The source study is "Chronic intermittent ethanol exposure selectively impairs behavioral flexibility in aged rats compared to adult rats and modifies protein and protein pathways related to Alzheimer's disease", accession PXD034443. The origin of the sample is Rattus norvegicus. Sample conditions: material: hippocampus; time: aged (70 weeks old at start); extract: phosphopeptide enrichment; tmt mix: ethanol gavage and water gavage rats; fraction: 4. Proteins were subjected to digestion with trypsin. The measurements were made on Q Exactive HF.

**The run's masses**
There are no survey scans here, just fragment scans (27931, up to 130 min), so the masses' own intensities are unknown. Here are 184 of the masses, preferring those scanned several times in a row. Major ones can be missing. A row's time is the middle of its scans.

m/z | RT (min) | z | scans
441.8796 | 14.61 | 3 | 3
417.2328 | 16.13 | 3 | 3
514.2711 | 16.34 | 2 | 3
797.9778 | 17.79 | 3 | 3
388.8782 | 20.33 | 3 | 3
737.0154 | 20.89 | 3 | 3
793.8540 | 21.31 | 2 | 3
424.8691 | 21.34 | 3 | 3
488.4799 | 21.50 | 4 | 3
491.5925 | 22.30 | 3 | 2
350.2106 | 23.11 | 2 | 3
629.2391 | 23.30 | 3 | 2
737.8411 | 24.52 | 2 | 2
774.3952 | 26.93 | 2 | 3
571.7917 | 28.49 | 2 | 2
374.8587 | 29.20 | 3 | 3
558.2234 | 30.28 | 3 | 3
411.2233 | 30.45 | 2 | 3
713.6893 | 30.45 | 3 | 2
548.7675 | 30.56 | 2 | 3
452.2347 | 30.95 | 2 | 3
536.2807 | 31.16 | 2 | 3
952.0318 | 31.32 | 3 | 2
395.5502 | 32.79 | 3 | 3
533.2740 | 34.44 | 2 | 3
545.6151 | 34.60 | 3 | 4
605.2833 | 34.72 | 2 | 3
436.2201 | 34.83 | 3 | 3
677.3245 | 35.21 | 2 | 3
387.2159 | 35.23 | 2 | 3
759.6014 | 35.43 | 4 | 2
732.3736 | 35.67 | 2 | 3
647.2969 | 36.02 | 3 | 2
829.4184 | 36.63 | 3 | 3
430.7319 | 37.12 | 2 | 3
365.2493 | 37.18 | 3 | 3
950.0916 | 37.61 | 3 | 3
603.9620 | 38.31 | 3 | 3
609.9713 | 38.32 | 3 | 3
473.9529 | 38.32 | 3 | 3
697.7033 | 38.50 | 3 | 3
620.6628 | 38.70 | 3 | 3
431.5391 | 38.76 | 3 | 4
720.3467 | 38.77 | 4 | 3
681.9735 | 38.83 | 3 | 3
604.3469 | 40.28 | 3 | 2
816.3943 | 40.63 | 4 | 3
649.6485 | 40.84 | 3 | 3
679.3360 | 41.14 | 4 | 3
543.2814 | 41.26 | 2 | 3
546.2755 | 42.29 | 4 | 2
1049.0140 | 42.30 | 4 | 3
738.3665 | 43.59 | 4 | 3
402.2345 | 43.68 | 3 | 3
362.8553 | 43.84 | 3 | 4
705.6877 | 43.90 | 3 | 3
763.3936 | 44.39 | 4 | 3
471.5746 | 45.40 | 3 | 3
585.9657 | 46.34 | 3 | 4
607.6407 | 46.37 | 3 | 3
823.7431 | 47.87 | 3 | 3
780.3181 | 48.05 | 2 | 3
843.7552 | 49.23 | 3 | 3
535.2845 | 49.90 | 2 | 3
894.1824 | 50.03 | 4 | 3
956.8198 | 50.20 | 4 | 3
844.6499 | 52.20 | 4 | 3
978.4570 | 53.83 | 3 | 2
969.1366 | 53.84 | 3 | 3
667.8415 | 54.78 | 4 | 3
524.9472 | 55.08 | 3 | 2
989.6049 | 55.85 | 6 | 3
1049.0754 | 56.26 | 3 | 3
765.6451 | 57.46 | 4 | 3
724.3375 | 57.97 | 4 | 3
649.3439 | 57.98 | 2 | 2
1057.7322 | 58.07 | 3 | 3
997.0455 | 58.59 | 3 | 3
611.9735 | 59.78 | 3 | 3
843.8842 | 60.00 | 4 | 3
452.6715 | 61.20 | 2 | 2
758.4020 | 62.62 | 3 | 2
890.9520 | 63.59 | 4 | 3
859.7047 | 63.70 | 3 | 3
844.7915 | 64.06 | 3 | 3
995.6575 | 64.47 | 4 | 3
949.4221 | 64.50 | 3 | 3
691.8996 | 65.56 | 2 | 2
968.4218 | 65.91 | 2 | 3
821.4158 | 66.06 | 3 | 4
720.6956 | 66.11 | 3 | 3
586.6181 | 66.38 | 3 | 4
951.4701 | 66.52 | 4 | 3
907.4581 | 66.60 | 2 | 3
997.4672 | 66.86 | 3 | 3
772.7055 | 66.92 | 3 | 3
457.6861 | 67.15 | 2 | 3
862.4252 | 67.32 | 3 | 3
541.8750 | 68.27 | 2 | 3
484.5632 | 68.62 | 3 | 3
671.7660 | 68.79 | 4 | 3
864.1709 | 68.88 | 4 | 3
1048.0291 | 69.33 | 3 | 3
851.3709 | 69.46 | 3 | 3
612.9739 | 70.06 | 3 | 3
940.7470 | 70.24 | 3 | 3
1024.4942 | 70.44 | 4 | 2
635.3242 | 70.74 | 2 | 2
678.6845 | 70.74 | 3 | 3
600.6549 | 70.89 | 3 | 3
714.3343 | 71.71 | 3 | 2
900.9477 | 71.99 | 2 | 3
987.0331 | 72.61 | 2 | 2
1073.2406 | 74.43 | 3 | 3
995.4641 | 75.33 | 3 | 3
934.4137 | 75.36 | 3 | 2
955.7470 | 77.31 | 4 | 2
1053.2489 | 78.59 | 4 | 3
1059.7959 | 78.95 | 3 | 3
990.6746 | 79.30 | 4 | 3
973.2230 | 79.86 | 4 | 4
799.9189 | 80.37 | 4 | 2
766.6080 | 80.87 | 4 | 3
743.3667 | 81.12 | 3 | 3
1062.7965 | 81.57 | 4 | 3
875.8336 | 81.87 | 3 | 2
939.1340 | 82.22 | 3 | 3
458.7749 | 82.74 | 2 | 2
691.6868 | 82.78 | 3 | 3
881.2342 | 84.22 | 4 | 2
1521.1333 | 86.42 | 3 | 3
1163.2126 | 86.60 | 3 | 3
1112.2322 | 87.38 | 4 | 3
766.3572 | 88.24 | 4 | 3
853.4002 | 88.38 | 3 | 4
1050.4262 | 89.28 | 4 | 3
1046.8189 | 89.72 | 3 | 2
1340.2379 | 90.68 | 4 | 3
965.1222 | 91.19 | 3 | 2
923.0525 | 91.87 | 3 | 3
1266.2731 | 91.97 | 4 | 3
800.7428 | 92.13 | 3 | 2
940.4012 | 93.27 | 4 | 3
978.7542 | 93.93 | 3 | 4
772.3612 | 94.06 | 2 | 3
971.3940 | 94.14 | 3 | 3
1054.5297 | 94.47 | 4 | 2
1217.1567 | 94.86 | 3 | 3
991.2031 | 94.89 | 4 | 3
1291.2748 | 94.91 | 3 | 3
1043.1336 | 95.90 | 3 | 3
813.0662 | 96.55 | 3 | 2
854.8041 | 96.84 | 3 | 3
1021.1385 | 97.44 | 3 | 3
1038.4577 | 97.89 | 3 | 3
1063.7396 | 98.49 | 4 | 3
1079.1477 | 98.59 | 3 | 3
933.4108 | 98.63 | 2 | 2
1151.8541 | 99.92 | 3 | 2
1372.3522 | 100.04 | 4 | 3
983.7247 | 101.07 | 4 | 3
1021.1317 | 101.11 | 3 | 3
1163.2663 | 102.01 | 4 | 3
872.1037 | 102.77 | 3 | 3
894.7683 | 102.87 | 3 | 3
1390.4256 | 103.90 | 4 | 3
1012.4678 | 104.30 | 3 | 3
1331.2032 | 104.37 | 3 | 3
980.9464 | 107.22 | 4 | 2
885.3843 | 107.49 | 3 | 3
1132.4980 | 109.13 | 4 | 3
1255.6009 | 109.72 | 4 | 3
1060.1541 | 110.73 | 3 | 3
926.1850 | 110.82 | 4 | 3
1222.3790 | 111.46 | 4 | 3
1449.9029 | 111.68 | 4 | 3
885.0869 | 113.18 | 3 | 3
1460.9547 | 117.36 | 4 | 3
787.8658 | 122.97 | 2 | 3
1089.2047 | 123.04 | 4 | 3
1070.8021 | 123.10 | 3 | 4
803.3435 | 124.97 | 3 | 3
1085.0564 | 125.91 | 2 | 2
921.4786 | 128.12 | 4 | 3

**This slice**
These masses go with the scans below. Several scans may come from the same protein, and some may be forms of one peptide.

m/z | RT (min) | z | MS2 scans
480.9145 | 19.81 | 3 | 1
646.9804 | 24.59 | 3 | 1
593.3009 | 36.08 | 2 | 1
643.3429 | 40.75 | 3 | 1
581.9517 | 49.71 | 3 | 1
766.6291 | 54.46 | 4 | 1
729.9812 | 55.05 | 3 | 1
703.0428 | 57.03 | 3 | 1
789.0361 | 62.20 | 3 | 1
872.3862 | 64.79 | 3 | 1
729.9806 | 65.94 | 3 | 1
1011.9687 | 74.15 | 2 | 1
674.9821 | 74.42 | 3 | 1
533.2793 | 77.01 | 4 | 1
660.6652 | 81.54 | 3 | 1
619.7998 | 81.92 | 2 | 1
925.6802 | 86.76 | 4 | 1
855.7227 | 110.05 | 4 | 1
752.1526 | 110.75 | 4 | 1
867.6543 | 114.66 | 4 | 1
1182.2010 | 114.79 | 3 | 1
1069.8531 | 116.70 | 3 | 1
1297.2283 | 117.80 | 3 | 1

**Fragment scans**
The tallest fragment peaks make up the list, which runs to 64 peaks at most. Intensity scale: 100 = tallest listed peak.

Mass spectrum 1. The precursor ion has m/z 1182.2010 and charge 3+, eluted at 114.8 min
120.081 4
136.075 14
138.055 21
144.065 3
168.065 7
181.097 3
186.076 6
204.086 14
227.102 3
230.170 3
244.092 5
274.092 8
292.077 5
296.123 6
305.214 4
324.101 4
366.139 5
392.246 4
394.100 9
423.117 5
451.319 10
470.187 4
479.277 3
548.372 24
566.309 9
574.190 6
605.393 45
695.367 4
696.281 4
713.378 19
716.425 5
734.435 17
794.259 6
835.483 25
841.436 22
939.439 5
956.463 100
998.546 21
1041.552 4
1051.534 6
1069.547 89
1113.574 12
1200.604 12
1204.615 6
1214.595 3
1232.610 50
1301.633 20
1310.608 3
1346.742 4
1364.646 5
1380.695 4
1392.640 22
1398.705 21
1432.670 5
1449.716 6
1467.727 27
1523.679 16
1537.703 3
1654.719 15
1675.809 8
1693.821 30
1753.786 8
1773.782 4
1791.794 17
What each peak is:
956.463 b6
1069.547 b7
1232.610 b8
605.393 y3
1693.821 y13-H3PO4
1467.727 y11-H3PO4
835.483 y5
548.372 y2
841.436 b5
1392.640 b9
1398.705 y10
998.546 y6
713.378 b4
734.435 y4
1791.794 y13
1523.679 b10
1654.719 b11
136.075 immonium Y
1200.604 y8
1113.574 y7
451.319 y1
566.309 b3
394.100 internal PES(ph)
1753.786 b12
1051.534 b7-H2O
1204.615 a8
716.425 y4-H2O
1364.646 a9
292.077 internal C(cam)M
244.092 internal QD
939.439 b6-NH3
423.117 internal C(cam)MM
1773.782 y13-H2O
120.081 immonium F
1041.552 a7
695.367 b4-H2O
392.246 b1
324.101 internal YC(cam)
305.214 whole tag
1380.695 y10-H2O
227.102 internal PE
479.277 b2
1214.595 b8-H2O
Interpretation: (tmtpro)-SSSFQDLYC(cam)MMVPES(ph)PTSDYTEGPK(tmtpro)
Confidence: 0.99
From: Diacylglycerol lipase-alpha (Dagla, Q5YLM1)

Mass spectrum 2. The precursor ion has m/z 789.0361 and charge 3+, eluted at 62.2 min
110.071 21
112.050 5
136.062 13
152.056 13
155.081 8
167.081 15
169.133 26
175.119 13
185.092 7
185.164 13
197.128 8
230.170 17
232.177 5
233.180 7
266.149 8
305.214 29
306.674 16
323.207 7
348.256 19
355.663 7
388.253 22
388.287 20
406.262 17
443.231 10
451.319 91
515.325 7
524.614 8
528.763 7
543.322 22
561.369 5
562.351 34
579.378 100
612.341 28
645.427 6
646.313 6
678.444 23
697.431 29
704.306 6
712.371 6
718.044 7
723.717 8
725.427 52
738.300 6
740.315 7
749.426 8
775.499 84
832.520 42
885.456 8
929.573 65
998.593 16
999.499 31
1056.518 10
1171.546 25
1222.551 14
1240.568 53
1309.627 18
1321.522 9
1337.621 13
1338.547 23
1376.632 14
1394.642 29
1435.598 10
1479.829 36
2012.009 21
What each peak is:
579.378 y2
451.319 y1
775.499 y4
929.573 y6
725.427 b4-H3PO4
832.520 y5
562.351 y2-NH3
999.499 b6-H3PO4
305.214 whole tag
612.341 b3-H3PO4
169.133 internal PV-CO
1171.546 b8-H3PO4
1338.547 b9-H3PO4
678.444 y3
543.322 b2
388.253 y4++
110.071 immonium H
406.262 b1
306.674 b3-H3PO4++
998.593 y7-H3PO4
1056.518 b7-H3PO4
443.231 b5-H3PO4++
1435.598 b10-H3PO4
885.456 b5-H3PO4
155.081 internal PG
197.128 internal PV
355.663 b3++
515.325 a2
528.763 b7-H3PO4++
561.369 y2-H2O
Interpretation: (tmtpro)-THS(ph)LC(cam)NGDS(ph)PGPVQK(tmtpro)
Confidence: 0.99
From: Kazrin (Kazn, Q5FWS6)

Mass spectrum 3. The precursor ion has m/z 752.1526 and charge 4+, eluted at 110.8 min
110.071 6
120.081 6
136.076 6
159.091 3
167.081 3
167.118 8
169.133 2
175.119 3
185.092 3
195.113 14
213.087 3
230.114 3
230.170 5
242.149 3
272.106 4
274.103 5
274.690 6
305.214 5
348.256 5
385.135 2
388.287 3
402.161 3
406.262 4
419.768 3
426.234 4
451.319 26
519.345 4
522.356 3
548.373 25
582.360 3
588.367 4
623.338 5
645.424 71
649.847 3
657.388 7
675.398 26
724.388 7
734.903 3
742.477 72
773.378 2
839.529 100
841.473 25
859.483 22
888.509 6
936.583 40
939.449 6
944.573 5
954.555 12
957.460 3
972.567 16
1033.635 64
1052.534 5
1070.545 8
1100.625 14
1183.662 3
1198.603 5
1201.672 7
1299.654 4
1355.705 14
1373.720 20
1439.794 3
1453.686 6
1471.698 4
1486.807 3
What each peak is:
839.529 y5
742.477 y4
645.424 y3
1033.635 y7
936.583 y6
451.319 y1
675.398 b4-H3PO4
548.373 y2
859.483 b6-H3PO4
1373.720 b11-H3PO4
972.567 b7-H3PO4
1100.625 b8-H3PO4
195.113 internal PP
167.118 internal PP-CO
1070.545 b7
1201.672 b9-H3PO4
1453.686 b11-H2O
274.690 y2++
939.449 b6-H2O
1052.534 b7-H2O
274.103 internal TDG
305.214 whole tag
1198.603 b8
588.367 b3-H2O
1299.654 b9
1471.698 b11
406.262 b1
426.234 internal PSLQ
519.345 b2
1486.807 b12-H3PO4
185.092 internal PS
957.460 b6
242.149 internal LQ
167.081 internal PS-H2O
402.161 internal QTDG
230.114 internal QT
773.378 b4
Interpretation: (tmtpro)-TLSS(ph)PSLQTDGLMASVPPPPPPK(tmtpro)
Confidence: 0.50
Close rivals: (tmtpro)-TLS(ph)SPSLQTDGLMASVPPPPPPK(tmtpro), probability 0.45
The peaks do not settle the modification site.
From: Dedicator of cytokinesis 5 (Dock5, A0A8I5ZK89)

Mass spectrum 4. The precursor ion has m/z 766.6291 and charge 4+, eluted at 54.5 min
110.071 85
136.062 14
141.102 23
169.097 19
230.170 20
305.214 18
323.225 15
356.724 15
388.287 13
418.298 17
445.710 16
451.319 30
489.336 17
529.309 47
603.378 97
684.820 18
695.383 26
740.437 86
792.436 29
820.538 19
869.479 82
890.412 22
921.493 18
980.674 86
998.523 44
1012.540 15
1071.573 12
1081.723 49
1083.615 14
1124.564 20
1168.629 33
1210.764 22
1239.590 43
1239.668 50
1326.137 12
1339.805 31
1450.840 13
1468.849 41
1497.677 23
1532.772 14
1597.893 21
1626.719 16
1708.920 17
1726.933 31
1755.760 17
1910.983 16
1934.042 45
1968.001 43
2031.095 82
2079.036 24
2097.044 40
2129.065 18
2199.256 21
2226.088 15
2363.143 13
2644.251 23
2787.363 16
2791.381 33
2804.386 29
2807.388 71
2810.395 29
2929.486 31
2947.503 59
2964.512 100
What each peak is:
603.378 b3
740.437 b4
980.674 y3
110.071 immonium H
869.479 b5
1081.723 y4
998.523 b6
1239.590 b9-H3PO4
1968.001 y12-H3PO4
1468.849 y7
2097.044 y13-H3PO4
1339.805 y6
1726.933 y9
451.319 y1
1497.677 b11-H3PO4
1210.764 y5
1597.893 y8
1124.564 b8-H3PO4
305.214 whole tag
921.493 y10++
684.820 b10-H3PO4++
489.336 b2
418.298 b1
1708.920 y9-H2O
1755.760 b13-H3PO4
1626.719 b12-H3PO4
1910.983 y11-H3PO4
2226.088 y14-H3PO4
2363.143 y15-H3PO4
1450.840 y7-H2O
Interpretation: (tmtpro)-LANHEEGS(ph)DEEEEETPK(tmtpro)K(tmtpro)
Confidence: 0.99
From: Coiled-coil and C2 domain-containing protein 1A (Cc2d1a, Q66HA5)

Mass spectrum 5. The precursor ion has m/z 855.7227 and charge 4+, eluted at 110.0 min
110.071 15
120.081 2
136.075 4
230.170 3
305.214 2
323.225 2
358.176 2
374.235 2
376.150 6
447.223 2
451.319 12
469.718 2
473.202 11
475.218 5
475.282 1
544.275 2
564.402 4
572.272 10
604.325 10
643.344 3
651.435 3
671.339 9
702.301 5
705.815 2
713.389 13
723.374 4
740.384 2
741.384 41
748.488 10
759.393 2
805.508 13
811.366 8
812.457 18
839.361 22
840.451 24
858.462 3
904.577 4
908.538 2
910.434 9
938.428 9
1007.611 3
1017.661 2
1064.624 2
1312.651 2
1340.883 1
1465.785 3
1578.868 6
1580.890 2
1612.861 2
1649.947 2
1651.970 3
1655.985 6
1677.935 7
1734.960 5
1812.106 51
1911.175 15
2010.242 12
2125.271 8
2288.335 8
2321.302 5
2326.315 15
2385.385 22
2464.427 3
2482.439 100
What each peak is:
2482.439 y20
1812.106 y14
741.384 b4-H3PO4
840.451 b5-H3PO4
2385.385 y19
839.361 b4
110.071 immonium H
1911.175 y15
805.508 y5
451.319 y1
2010.242 y16
473.202 internal PPYD
604.325 b3-H3PO4
748.488 y4
572.272 internal PPYDV
910.434 a5
938.428 b5
671.339 internal PPYDVV
811.366 a4
2288.335 y18
2125.271 y17
376.150 internal PYD
702.301 b3
475.218 internal PYDV
136.075 immonium Y
904.577 y6
564.402 y2
651.435 y3
2464.427 y20-H2O
705.815 b9++
469.718 b5++
305.214 whole tag
358.176 internal PPY
1312.651 b9-H3PO4
1017.661 y7
1340.883 y10
475.282 b2-H3PO4
Interpretation: (tmtpro)-S(ph)TEHVPPYDVVPSMRPIILVGPSLK(tmtpro)
Confidence: 0.90
Close rivals: (tmtpro)-ST(ph)EHVPPYDVVPSMRPIILVGPSLK(tmtpro), probability 0.05
The peaks do not settle the modification site.
From: Voltage-dependent L-type calcium channel subunit beta-1 (Cacnb1, P54283)

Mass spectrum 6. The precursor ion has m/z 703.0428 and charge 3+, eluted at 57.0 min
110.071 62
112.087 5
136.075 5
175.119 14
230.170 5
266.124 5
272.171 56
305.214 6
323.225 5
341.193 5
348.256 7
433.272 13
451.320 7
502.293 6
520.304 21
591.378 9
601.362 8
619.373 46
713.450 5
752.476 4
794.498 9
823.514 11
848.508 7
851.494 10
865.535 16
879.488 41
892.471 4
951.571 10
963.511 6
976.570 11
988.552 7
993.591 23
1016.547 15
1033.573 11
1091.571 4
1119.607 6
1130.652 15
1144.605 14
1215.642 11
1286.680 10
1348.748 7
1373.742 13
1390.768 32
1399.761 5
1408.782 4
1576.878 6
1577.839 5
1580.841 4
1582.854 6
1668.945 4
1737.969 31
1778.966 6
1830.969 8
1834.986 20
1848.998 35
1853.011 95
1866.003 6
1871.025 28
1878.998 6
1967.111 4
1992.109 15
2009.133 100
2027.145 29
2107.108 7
What each peak is:
110.071 immonium H
272.171 y2
619.373 b3
879.488 b5
1390.768 y12-H3PO4
1737.969 b13-H3PO4
993.591 y9-H3PO4
520.304 b2
865.535 y8-H3PO4
1130.652 y10-H3PO4
1016.547 b6
175.119 y1
1144.605 b7
433.272 b1
1215.642 b8
851.494 a5
1286.680 b9
591.378 a3
794.498 y7-H3PO4
601.362 b3-H2O
2107.108 prec
988.552 a6
305.214 whole tag
1576.878 y14-H3PO4
502.293 b2-H2O
963.511 y8
112.087 immonium R-NH3
136.075 immonium Y
266.124 internal HQ
341.193 y3-H3PO4
1399.761 b10
1668.945 b12
892.471 y7
1091.571 y9
Interpretation: (tmtpro)-QSVPYHQAALLRS(ph)PR
Confidence: 0.99
From: Junctophilin-4 (Jph4, Q69FB3)

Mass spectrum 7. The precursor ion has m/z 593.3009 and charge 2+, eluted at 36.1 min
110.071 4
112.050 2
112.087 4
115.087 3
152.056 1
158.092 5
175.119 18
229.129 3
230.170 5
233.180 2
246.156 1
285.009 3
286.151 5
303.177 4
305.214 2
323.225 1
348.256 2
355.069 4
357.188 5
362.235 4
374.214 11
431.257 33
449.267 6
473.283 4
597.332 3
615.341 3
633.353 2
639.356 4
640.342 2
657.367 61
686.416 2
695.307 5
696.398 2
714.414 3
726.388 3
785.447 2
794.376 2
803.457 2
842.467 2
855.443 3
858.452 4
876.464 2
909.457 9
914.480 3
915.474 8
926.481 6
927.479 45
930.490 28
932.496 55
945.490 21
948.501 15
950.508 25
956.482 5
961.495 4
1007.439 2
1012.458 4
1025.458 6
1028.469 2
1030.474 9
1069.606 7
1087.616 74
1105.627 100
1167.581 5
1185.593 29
What each peak is:
657.367 y7
431.257 b2-H3PO4
1185.593 prec
175.119 y1
374.214 y4
158.092 y1-NH3
695.307 b4-H2O
286.151 y3-NH3
357.188 y4-NH3
473.283 y5
362.235 b1
303.177 y3
639.356 y7-H2O
112.087 immonium R-NH3
615.341 b4-H3PO4
229.129 y2-NH3
726.388 y8-H3PO4
714.414 b5-H3PO4
785.447 b6-H3PO4
305.214 whole tag
794.376 b5-H2O
640.342 y7-NH3
842.467 b7-H3PO4
246.156 y2
Interpretation: (tmtpro)-GS(ph)PSVAGAR
Confidence: 0.99
From: MAP6 domain containing 1 (Map6d1, A0ABK0L8G5)

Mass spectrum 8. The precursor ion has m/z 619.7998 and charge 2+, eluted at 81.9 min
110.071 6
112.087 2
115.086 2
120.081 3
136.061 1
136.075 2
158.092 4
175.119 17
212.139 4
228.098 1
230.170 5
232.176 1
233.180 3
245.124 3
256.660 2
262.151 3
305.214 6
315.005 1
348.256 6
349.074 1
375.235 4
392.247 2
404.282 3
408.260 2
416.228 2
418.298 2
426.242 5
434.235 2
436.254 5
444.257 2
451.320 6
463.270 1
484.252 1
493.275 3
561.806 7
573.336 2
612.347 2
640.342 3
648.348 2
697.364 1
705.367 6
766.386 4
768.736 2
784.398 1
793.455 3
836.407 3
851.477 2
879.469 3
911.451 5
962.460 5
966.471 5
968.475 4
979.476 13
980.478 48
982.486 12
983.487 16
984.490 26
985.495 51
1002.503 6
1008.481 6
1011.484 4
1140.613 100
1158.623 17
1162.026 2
What each peak is:
175.119 y1
305.214 whole tag
705.367 y7-H3PO4
436.254 b1
766.386 b5-H3PO4
375.235 y3
158.092 y1-NH3
640.342 b3
120.081 immonium F
879.469 b6-H3PO4
245.124 y2-NH3
493.275 b2
262.151 y2
408.260 a1
648.348 y6-H3PO4
444.257 y4-H3PO4
112.087 immonium R-NH3
612.347 a3
697.364 b4
Interpretation: (tmtpro)-MGFGS(ph)ISR
Confidence: 0.90
From: Kazrin (Kazn, Q5FWS6)

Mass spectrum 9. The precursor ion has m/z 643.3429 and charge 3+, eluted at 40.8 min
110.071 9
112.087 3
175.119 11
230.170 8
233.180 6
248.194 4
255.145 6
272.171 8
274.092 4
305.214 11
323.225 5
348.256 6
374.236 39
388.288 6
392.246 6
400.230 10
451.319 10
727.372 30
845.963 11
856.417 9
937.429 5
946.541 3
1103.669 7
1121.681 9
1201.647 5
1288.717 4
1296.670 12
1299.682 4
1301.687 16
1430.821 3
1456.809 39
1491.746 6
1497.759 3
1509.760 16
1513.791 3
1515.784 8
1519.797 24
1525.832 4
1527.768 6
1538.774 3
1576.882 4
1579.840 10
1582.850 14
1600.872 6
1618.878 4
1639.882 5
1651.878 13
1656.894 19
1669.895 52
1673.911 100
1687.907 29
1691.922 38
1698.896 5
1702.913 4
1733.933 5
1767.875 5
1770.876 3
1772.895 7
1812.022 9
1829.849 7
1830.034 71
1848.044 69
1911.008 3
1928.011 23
What each peak is:
1456.809 y10
727.372 y6
1928.011 prec
175.119 y1
305.214 whole tag
400.230 y3
856.417 y7
272.171 y2
1103.669 b5-H3PO4
255.145 y2-NH3
1201.647 b5
1288.717 y8
1430.821 b8-H3PO4
112.087 immonium R-NH3
Interpretation: (tmtpro)-S(ph)PAK(tmtpro)EPTEQPR
Confidence: 0.90
From: Spen family transcriptional repressor (Spen, F1M816)

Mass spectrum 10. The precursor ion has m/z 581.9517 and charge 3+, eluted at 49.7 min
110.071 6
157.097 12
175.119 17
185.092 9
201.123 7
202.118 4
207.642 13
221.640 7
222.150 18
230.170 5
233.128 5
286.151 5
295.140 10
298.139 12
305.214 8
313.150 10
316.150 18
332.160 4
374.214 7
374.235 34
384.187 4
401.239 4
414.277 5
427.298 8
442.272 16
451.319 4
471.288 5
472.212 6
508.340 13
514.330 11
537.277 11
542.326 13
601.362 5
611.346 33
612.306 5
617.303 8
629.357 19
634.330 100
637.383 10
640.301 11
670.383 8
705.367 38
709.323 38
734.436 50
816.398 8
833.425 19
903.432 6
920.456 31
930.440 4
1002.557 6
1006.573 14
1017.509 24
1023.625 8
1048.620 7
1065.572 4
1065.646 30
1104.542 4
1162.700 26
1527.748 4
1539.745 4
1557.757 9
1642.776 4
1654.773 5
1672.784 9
What each peak is:
634.330 y5
709.323 b4-H2O
705.367 y6
920.456 y8
1017.509 y9
833.425 y7
629.357 b4-H3PO4
175.119 y1
542.326 b3-H3PO4
157.097 internal SP-CO
640.301 b3
537.277 y4
295.140 internal PSQ-H2O
313.150 internal PSQ
185.092 internal SP
305.214 whole tag
617.303 y5-NH3
816.398 y7-NH3
374.214 y3
903.432 y8-NH3
472.212 b1
471.288 b2-H3PO4
612.306 a3
286.151 y2-NH3
384.187 internal PSQA
332.160 internal APY
1104.542 y10
Interpretation: (tmtpro)-S(ph)PASPSQAPYAQR
Confidence: 0.99
From: Cytoplasmic polyadenylation element binding protein 3 (Cpeb3, D4AD99)

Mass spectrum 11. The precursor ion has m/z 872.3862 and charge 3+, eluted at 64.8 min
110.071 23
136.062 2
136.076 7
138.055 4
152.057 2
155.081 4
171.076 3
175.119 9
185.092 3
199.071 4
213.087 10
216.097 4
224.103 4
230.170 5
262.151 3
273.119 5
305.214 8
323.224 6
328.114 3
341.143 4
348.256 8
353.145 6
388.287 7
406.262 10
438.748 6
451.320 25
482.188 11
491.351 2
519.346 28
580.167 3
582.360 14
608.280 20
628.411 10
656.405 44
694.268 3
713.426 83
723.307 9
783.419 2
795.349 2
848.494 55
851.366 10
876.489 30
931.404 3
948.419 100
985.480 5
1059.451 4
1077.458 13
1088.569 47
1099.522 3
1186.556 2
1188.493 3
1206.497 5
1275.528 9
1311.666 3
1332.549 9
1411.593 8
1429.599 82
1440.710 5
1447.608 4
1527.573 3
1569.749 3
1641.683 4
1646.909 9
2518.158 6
What each peak is:
948.419 y9
713.426 b4
1429.599 y14-H3PO4
848.494 a5
1088.569 b7
656.405 b3
876.489 b5
519.346 b2
110.071 immonium H
608.280 y5
1077.458 y10
406.262 b1
851.366 y8
628.411 a3
213.087 internal PD
1332.549 y13-H3PO4
175.119 y1
1275.528 y12-H3PO4
723.307 y6
305.214 whole tag
136.076 immonium Y
438.748 b5++
1440.710 b11-H3PO4
1206.497 y11
1641.683 y16-H3PO4
1059.451 y10-H2O
341.143 internal PGAD
155.081 internal PG
580.167 internal PGS(ph)EE
1569.749 b12-H3PO4
1311.666 b10-H3PO4
1527.573 y14
262.151 y2
1188.493 y11-H2O
185.092 internal PD-CO
491.351 a2
Interpretation: (tmtpro)-TLHGYPDPGS(ph)EEPGADC(cam)SVSR
Confidence: 0.99
From: MAP6 domain containing 1 (Map6d1, A0ABK0L8G5)

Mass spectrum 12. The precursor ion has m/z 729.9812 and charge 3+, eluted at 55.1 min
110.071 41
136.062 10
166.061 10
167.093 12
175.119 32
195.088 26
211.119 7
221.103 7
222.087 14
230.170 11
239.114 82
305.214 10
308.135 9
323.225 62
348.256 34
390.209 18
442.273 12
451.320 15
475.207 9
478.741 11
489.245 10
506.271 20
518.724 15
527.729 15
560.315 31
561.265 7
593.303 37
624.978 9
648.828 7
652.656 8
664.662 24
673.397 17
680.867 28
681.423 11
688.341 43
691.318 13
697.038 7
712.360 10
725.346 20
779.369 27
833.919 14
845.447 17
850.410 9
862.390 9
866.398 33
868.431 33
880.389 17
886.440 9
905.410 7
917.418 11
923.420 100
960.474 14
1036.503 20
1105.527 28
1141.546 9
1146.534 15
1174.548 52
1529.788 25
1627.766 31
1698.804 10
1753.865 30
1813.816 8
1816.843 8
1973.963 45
What each peak is:
923.420 y9
110.071 immonium H
593.303 y5
866.398 y8
175.119 y1
1105.527 y11-H3PO4
779.369 y7
1036.503 y10
506.271 y4
880.389 b5-H2O
527.729 b7-H3PO4++
489.245 y4-NH3
305.214 whole tag
905.410 y9-H2O
Interpretation: (tmtpro)-THS(ph)TSSS(ph)IGSGESPFSR
Confidence: 0.30
Close rivals: (tmtpro)-T(ph)HSTSSS(ph)IGSGESPFSR, probability 0.25; (tmtpro)-T(ph)HS(ph)TSSSIGSGESPFSR, probability 0.15
The peaks do not settle the modification site.
From: Protein NDRG3 (Ndrg3, Q6AYR2), if the peptide is right

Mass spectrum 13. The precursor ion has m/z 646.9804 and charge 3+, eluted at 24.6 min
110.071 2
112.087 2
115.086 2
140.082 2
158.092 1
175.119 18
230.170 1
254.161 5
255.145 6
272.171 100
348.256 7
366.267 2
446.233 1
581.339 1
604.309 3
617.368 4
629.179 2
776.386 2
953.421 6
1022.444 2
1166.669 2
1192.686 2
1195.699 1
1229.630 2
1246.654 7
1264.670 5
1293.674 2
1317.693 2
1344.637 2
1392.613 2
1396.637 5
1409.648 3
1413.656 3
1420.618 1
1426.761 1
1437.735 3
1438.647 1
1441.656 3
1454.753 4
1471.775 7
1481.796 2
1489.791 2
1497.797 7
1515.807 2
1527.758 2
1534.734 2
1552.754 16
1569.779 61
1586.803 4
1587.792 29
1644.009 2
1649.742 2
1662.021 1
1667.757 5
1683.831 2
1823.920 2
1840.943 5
What each peak is:
272.171 y2
1569.779 b11-H3PO4
175.119 y1
1246.654 b8-H3PO4
255.145 y2-NH3
1667.757 b11
254.161 y2-H2O
1454.753 b10-H3PO4
617.368 b3-H3PO4
112.087 immonium R-NH3
1534.734 b10-H2O
110.071 immonium H
1344.637 b8
1317.693 b9-H3PO4
1649.742 b11-H2O
158.092 y1-NH3
Interpretation: (tmtpro)-SRS(ph)PNRFDAHDPR
Confidence: 0.75
Close rivals: (tmtpro)-S(ph)RSPNRFDAHDPR, probability 0.25
The peaks do not settle the modification site.
From: Spen family transcriptional repressor (Spen, F1M816)

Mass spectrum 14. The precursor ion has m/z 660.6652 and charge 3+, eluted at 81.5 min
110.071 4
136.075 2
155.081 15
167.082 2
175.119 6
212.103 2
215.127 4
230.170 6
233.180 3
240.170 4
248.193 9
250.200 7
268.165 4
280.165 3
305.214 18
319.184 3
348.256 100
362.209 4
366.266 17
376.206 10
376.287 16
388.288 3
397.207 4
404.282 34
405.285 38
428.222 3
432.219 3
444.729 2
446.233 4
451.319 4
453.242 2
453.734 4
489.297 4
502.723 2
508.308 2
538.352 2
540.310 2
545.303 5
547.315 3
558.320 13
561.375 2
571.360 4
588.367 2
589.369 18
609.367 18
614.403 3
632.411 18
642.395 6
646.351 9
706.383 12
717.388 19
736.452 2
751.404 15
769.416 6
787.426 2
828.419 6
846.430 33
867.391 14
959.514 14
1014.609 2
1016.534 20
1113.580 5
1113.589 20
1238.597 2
What each peak is:
846.430 y7
1113.589 y10
1016.534 y9
717.388 y6
305.214 whole tag
959.514 y8
867.391 b5
558.320 b3-H3PO4
646.351 y5
828.419 y7-H2O
769.416 b5-H3PO4
175.119 y1
545.303 y4
268.165 internal PGI
489.297 b2
397.207 internal PGIE
432.219 y3
Interpretation: (tmtpro)-PSS(ph)PNPGIEATLQER
Confidence: 0.98
From: Coiled-coil and C2 domain-containing protein 1A (Cc2d1a, Q66HA5)

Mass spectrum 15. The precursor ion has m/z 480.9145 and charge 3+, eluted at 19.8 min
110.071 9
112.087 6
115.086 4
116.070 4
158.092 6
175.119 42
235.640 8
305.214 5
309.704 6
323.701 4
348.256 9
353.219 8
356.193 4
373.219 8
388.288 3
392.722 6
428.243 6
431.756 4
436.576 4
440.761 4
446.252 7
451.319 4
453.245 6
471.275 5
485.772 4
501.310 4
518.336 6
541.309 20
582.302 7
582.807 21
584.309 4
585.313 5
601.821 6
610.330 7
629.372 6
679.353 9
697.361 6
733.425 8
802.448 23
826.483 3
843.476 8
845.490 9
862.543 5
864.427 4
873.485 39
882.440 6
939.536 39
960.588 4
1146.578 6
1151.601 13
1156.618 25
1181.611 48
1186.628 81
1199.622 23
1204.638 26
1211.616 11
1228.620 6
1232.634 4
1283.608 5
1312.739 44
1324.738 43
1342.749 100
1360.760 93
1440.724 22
What each peak is:
175.119 y1
873.485 b6-H3PO4
802.448 b5-H3PO4
1440.724 prec
541.309 y5
373.219 y3
733.425 b4
235.640 y4++
610.330 y6-H3PO4
158.092 y1-NH3
518.336 b2
697.361 y7-H3PO4
453.245 y4-NH3
882.440 y9-H3PO4
112.087 immonium R-NH3
629.372 b3-NH3
305.214 whole tag
485.772 b7-H3PO4++
501.310 b2-NH3
356.193 y3-NH3
323.701 b3++
Interpretation: (tmtpro)-RGQSS(ph)APPTR
Confidence: 0.98
From: MAP6 domain containing 1 (Map6d1, A0ABK0L8G5)

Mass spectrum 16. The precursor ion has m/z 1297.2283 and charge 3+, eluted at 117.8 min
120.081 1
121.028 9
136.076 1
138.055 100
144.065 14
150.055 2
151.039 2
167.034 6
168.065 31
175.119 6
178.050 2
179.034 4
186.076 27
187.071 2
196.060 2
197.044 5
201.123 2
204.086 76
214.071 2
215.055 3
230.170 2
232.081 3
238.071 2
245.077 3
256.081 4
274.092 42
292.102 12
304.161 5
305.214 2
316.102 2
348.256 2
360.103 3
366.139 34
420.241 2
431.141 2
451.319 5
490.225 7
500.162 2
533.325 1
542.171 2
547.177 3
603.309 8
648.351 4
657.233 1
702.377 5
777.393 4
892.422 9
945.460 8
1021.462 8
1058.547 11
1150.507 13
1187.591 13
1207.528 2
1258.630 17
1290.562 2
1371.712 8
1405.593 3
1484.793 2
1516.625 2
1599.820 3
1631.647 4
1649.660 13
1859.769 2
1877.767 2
What each peak is:
1258.630 y11
1649.660 b12-H3PO4
1187.591 y10
1150.507 b7
1058.547 y9
892.422 b5
1021.462 b6
1371.712 y12
603.309 y5
945.460 y8
490.225 y4
175.119 y1
702.377 y6
304.161 y2
648.351 b3
777.393 b4
1599.820 y14
1405.593 b10-H3PO4
360.103 internal DED
305.214 whole tag
420.241 b1
1484.793 y13
1207.528 b8
1877.767 b14-H3PO4
431.141 internal DEEG
1290.562 b9-H3PO4
533.325 b2
Interpretation: (tmtpro)-DLDEDEEGT(ph)DEDVEADEDLLAELNEVLGEER
Confidence: 0.99
From: Coiled-coil and C2 domain-containing protein 1A (Cc2d1a, Q66HA5)

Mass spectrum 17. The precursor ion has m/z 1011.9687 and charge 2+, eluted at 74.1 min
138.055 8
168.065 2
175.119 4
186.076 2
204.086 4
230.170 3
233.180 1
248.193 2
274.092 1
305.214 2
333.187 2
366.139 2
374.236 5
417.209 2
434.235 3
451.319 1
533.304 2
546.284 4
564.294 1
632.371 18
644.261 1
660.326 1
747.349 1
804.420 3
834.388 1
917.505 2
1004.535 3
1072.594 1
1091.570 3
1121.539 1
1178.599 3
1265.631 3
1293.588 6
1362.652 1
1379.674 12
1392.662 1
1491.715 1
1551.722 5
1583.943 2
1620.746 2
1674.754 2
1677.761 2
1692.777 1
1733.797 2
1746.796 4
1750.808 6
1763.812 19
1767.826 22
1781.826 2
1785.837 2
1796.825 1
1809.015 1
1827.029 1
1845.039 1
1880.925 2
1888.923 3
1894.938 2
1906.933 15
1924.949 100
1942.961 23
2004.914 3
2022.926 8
What each peak is:
632.371 y6
1379.674 y14
2022.926 prec
1293.588 b11-H3PO4
1551.722 y16
175.119 y1
546.284 y11++
804.420 y8
1178.599 y12
1004.535 y10
1091.570 y11
1265.631 y13
434.235 y4
305.214 whole tag
533.304 y5
333.187 y3
917.505 y9
417.209 y4-NH3
1392.662 b12-H3PO4
644.261 b3
834.388 b6-H3PO4
1362.652 y14-NH3
1121.539 b9-H3PO4
660.326 b4-H3PO4
1491.715 b13-H3PO4
Interpretation: (tmtpro)-S(ph)GDNSSSSLGDVVTGTR
Confidence: 0.99
From: Voltage-dependent L-type calcium channel subunit beta-1 (Cacnb1, P54283)

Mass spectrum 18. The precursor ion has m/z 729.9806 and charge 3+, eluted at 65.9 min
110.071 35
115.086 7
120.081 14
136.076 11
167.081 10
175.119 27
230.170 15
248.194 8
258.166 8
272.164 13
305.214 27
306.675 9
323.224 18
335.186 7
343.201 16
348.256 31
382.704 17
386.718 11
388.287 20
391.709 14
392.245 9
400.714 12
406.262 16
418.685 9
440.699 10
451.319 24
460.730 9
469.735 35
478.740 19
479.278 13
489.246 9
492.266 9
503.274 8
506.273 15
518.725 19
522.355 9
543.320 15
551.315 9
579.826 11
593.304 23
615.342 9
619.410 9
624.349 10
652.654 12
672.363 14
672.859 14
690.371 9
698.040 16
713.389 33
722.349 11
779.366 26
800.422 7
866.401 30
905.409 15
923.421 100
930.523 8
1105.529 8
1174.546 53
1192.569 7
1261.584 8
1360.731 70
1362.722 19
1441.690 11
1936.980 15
What each peak is:
923.421 y9
110.071 immonium H
713.389 b4-H3PO4
866.401 y8
175.119 y1
305.214 whole tag
779.366 y7
593.304 y5
406.262 b1
543.320 b2
506.273 y4
905.409 y9-H2O
120.081 immonium F
272.164 b2++
400.714 b5-H3PO4++
722.349 y6
440.699 b5-H2O++
306.675 b3-H3PO4++
489.246 y4-NH3
1105.529 y11-H3PO4
800.422 b5-H3PO4
1192.569 y12-H3PO4
Interpretation: (tmtpro)-THS(ph)TSSS(ph)IGSGESPFSR
Confidence: 0.65
Close rivals: (tmtpro)-THS(ph)TSS(ph)SIGSGESPFSR, probability 0.20; (tmtpro)-THSTS(ph)SS(ph)IGSGESPFSR, probability 0.05
The peaks do not settle the modification site.
From: Protein NDRG3 (Ndrg3, Q6AYR2)

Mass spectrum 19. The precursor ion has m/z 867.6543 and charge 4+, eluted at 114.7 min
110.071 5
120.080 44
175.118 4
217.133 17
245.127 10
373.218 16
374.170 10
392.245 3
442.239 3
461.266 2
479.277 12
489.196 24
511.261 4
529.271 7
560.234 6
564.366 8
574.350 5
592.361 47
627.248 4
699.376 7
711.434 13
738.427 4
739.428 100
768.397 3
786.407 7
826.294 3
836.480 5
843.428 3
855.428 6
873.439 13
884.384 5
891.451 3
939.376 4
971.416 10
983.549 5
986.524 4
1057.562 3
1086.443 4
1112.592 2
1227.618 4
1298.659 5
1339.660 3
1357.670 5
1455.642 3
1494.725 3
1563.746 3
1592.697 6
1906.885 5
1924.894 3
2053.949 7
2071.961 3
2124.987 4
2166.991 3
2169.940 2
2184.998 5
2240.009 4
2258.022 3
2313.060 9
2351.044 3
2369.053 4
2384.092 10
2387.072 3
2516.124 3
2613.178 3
What each peak is:
739.428 b4
592.361 b3
120.080 immonium F
489.196 internal PFED
217.133 internal FP-CO
373.218 y3
873.439 y9-H3PO4
711.434 a4
479.277 b2
245.127 internal FP
374.170 internal PFE
971.416 y9
2384.092 b19
2313.060 b18
564.366 a3
529.271 y5-H3PO4
786.407 y8-H3PO4
699.376 y7-H3PO4
1592.697 y15
560.234 internal PFEDA
836.480 b5
1357.670 y14-H3PO4
1298.659 b9
884.384 y8
110.071 immonium H
2184.998 b17
983.549 b6
574.350 b3-H2O
175.118 y1
1227.618 b8
986.524 y10-H3PO4
627.248 y5
2071.961 y20-H3PO4
442.239 y4-H3PO4
392.245 b1
2258.022 y22-H3PO4
2387.072 y23-H3PO4
1057.562 y11-H3PO4
1455.642 y14
2166.991 b17-H2O
1494.725 y15-H3PO4
1924.894 y19-H3PO4
2169.940 y20
1112.592 b7
461.266 b2-H2O
Interpretation: (tmtpro)-SSLFPFEDAFLDDSHGDQALSSGLSS(ph)PTR
Confidence: 0.90
Close rivals: (tmtpro)-SSLFPFEDAFLDDSHGDQALSSGLS(ph)SPTR, probability 0.05
The peaks do not settle the modification site.
From: Cytoplasmic polyadenylation element binding protein 3 (Cpeb3, D4AD99)

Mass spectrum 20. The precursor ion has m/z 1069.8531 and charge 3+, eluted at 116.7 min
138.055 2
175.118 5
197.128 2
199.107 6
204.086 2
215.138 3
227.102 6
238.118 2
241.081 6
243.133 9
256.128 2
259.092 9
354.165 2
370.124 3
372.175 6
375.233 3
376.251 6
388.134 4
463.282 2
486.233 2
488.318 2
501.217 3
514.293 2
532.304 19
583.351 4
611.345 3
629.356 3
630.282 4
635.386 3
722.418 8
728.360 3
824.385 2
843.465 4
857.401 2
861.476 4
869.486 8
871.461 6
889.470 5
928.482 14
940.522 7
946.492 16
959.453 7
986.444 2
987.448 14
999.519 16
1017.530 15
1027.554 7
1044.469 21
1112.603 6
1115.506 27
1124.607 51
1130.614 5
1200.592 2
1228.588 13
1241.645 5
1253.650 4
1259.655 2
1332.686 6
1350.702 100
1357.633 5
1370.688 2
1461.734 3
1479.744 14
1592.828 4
What each peak is:
1350.702 y12
1124.607 y10
1115.506 b8
1044.469 b7
532.304 b3-H3PO4
946.492 b7-H3PO4
1017.530 b8-H3PO4
987.448 b6
1479.744 y13
1228.588 b9
243.133 internal LE
259.092 internal EE
722.418 y6
869.486 y7
959.453 a6
1027.554 y9
940.522 y8
227.102 internal EP
376.251 b1
199.107 internal EP-CO
372.175 internal LEE
241.081 internal EE-H2O
1332.686 y12-H2O
175.118 y1
1357.633 b10
1130.614 b9-H3PO4
889.470 b6-H3PO4
1592.828 y14
388.134 internal EEE
1253.650 y11
630.282 b3
1461.734 y13-H2O
215.138 internal LE-CO
375.233 y3
629.356 b4-H3PO4
370.124 internal EEE-H2O
635.386 y5
501.217 internal LEEE
354.165 internal LEE-H2O
488.318 y4
463.282 b2
1259.655 b10-H3PO4
824.385 b5
256.128 internal PSA
1200.592 a9
238.118 internal PSA-H2O
486.233 internal PPYGA
Interpretation: (tmtpro)-ASS(ph)PPYGALEEELEPEPSAFSFLSLR
Confidence: 0.98
From: Spermatogenesis associated 2-like (Spata2L, A0ABK0M6R4)

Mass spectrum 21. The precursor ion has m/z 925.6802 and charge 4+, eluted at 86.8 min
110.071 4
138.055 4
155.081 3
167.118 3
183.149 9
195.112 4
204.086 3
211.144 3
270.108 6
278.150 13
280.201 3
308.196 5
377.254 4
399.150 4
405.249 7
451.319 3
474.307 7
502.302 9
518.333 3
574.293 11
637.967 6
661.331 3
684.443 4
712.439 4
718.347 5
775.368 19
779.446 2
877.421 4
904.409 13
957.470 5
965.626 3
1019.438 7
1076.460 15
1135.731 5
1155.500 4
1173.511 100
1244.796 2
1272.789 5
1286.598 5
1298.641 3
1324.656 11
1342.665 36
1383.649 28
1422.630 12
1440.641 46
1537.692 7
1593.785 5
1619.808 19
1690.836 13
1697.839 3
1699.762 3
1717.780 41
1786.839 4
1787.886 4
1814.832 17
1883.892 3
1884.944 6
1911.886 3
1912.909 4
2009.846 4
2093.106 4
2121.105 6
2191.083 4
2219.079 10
What each peak is:
1173.511 y13
1440.641 b10
1717.780 b13-H3PO4
1342.665 b10-H3PO4
1383.649 y15
775.368 y9
1814.832 b14-H3PO4
1076.460 y12
904.409 y10
1690.836 y18
1422.630 b10-H2O
574.293 y6
2219.079 b18-H3PO4
183.149 internal PL-CO
502.302 internal PPPPL
405.249 internal PPPL
1019.438 y11
1537.692 b11
270.108 internal PGD
1884.944 y20
308.196 internal PPL
1593.785 y17
718.347 y8
957.470 b5
1286.598 y14
1155.500 y13-H2O
399.150 internal PGDE
1787.886 y19
110.071 immonium H
195.112 internal PP
167.118 internal PP-CO
518.333 internal PPLPL
211.144 internal PL
1911.886 b15-H3PO4
661.331 y7
155.081 internal PG
Interpretation: (tmtpro)-RTS(ph)LDSGHSDPPT(ph)PPPPLPLPGDEGGSPASGSR
Confidence: 0.55
Close rivals: (tmtpro)-RT(ph)SLDSGHSDPPT(ph)PPPPLPLPGDEGGSPASGSR, probability 0.35; (tmtpro)-RTSLDS(ph)GHSDPPT(ph)PPPPLPLPGDEGGSPASGSR, probability 0.05
The peaks do not settle the modification site.
From: Junctophilin-4 (Jph4, Q69FB3)

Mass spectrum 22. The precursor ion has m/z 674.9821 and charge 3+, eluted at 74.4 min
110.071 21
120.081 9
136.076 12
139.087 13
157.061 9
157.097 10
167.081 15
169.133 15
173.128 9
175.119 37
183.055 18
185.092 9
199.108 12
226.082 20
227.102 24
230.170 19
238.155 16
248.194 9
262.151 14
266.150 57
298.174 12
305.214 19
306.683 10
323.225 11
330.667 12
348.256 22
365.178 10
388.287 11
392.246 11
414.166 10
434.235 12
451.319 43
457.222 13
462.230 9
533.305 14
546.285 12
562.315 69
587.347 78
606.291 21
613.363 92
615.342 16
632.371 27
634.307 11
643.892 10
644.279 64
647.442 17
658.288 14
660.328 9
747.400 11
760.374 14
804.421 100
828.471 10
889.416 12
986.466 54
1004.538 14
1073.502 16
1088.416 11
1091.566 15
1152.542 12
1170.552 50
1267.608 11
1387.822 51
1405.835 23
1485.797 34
What each peak is:
804.421 y8
175.119 y1
632.371 y6
305.214 whole tag
615.342 y6-NH3
1091.566 y11
1004.538 y10
533.305 y5
546.285 y11++
434.235 y4
747.400 y7
1088.416 b8-H2O
660.328 b4-H3PO4
Interpretation: (tmtpro)-S(ph)GDNSSSSLGDVVTGTR
Confidence: 0.45
Close rivals: (tmtpro)-SGDNS(ph)SSSLGDVVTGTR, probability 0.40; (tmtpro)-SGDNSS(ph)SSLGDVVTGTR, probability 0.15
The peaks do not settle the modification site.
From: Voltage-dependent L-type calcium channel subunit beta-1 (Cacnb1, P54283)

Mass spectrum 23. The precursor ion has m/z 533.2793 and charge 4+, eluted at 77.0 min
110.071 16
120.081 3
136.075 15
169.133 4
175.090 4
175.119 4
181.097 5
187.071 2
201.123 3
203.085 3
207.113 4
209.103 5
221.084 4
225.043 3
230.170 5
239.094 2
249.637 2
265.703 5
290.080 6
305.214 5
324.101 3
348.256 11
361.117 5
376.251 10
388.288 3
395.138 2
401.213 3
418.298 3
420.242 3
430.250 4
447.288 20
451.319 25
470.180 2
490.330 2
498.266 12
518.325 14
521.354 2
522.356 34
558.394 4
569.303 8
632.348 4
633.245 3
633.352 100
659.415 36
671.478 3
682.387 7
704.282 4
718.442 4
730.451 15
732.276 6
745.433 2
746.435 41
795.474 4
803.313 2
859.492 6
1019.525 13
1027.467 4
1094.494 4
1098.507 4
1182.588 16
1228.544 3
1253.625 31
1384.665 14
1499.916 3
What each peak is:
633.352 b4
746.435 b5
659.415 y3
522.356 y2
1253.625 y8
451.319 y1
447.288 b2
1182.588 y7
110.071 immonium H
730.451 y4
136.075 immonium Y
518.325 b3
1384.665 y9
1019.525 y6
348.256 a1
376.251 b1
859.492 y5
290.080 internal C(cam)E
361.117 internal C(cam)EA
209.103 internal AH
305.214 whole tag
175.090 internal MA-CO
718.442 a5
430.250 y5++
203.085 internal MA
324.101 internal YC(cam)
187.071 internal AD
395.138 internal AYC(cam)
490.330 a3
Interpretation: (tmtpro)-AAADLMAYC(cam)EAHAK(tmtpro)
Confidence: 0.99
From: Guanine nucleotide-binding protein subunit gamma (A0A9X9ZA26)

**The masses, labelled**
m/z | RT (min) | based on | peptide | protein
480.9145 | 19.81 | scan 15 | (tmtpro)-RGQSS(ph)APPTR | Map6d1
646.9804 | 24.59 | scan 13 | (tmtpro)-SRS(ph)PNRFDAHDPR (site uncertain) | Spen
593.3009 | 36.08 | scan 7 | (tmtpro)-GS(ph)PSVAGAR | Map6d1
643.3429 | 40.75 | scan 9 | (tmtpro)-S(ph)PAK(tmtpro)EPTEQPR | Spen
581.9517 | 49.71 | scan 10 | (tmtpro)-S(ph)PASPSQAPYAQR | Cpeb3
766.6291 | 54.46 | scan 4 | (tmtpro)-LANHEEGS(ph)DEEEEETPK(tmtpro)K(tmtpro) | Cc2d1a
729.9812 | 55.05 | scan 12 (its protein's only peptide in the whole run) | (tmtpro)-THS(ph)TSSS(ph)IGSGESPFSR (only a guess) | Ndrg3, if the peptide is right (rests on one peptide)
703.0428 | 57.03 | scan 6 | (tmtpro)-QSVPYHQAALLRS(ph)PR | Jph4
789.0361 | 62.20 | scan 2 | (tmtpro)-THS(ph)LC(cam)NGDS(ph)PGPVQK(tmtpro) | Kazn
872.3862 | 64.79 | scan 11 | (tmtpro)-TLHGYPDPGS(ph)EEPGADC(cam)SVSR | Map6d1
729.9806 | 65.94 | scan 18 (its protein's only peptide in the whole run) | (tmtpro)-THS(ph)TSSS(ph)IGSGESPFSR (site uncertain) | Ndrg3 (rests on one peptide)
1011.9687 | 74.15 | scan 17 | (tmtpro)-S(ph)GDNSSSSLGDVVTGTR | Cacnb1
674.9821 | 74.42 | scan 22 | (tmtpro)-S(ph)GDNSSSSLGDVVTGTR (site uncertain) | Cacnb1
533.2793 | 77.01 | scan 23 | (tmtpro)-AAADLMAYC(cam)EAHAK(tmtpro) | Guanine nucleotide-binding protein subunit gamma (A0A9X9ZA26)
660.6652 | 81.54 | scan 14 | (tmtpro)-PSS(ph)PNPGIEATLQER | Cc2d1a
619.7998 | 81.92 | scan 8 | (tmtpro)-MGFGS(ph)ISR | Kazn
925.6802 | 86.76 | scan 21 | (tmtpro)-RTS(ph)LDSGHSDPPT(ph)PPPPLPLPGDEGGSPASGSR (site uncertain) | Jph4
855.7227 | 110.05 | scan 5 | (tmtpro)-S(ph)TEHVPPYDVVPSMRPIILVGPSLK(tmtpro) (site uncertain) | Cacnb1
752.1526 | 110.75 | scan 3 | (tmtpro)-TLSS(ph)PSLQTDGLMASVPPPPPPK(tmtpro) (site uncertain) | Dock5
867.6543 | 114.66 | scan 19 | (tmtpro)-SSLFPFEDAFLDDSHGDQALSSGLSS(ph)PTR (site uncertain) | Cpeb3
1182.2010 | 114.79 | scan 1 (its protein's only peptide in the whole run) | (tmtpro)-SSSFQDLYC(cam)MMVPES(ph)PTSDYTEGPK(tmtpro) | Dagla (rests on one peptide)
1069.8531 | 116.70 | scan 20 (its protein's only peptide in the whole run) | (tmtpro)-ASS(ph)PPYGALEEELEPEPSAFSFLSLR | Spata2L (rests on one peptide)
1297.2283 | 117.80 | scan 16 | (tmtpro)-DLDEDEEGT(ph)DEDVEADEDLLAELNEVLGEER | Cc2d1a

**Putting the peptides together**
- Scans 2 and 8: 2 peptides of Kazrin (Kazn, Q5FWS6). These scans cover residues 349-363 and 388-395 of its 780 residues.
- Scans 4, 14 and 16: 3 peptides of Coiled-coil and C2 domain-containing protein 1A (Cc2d1a, Q66HA5). These scans cover residues 83-113, 127-141 and 427-444 of its 941 residues.
- Scans 5, 17 and 22: 2 peptides of Voltage-dependent L-type calcium channel subunit beta-1 (Cacnb1, P54283). These scans cover residues 186-202 and 216-240 of its 597 residues.
- Scans 6 and 21: 2 peptides of Junctophilin-4 (Jph4, Q69FB3). These scans cover residues 147-194 of its 630 residues.
- Scans 7, 11 and 15: 3 peptides of MAP6 domain containing 1 (Map6d1, A0ABK0L8G5). These scans cover residues 29-58 and 97-106 of its 191 residues.
- Scans 9 and 13: 2 peptides of Spen family transcriptional repressor (Spen, F1M816). These scans cover residues 301-313 and 2026-2036 of its 3744 residues.
- Scans 10 and 19: 2 peptides of Cytoplasmic polyadenylation element binding protein 3 (Cpeb3, D4AD99). These scans cover residues 257-269 and 482-510 of its 779 residues.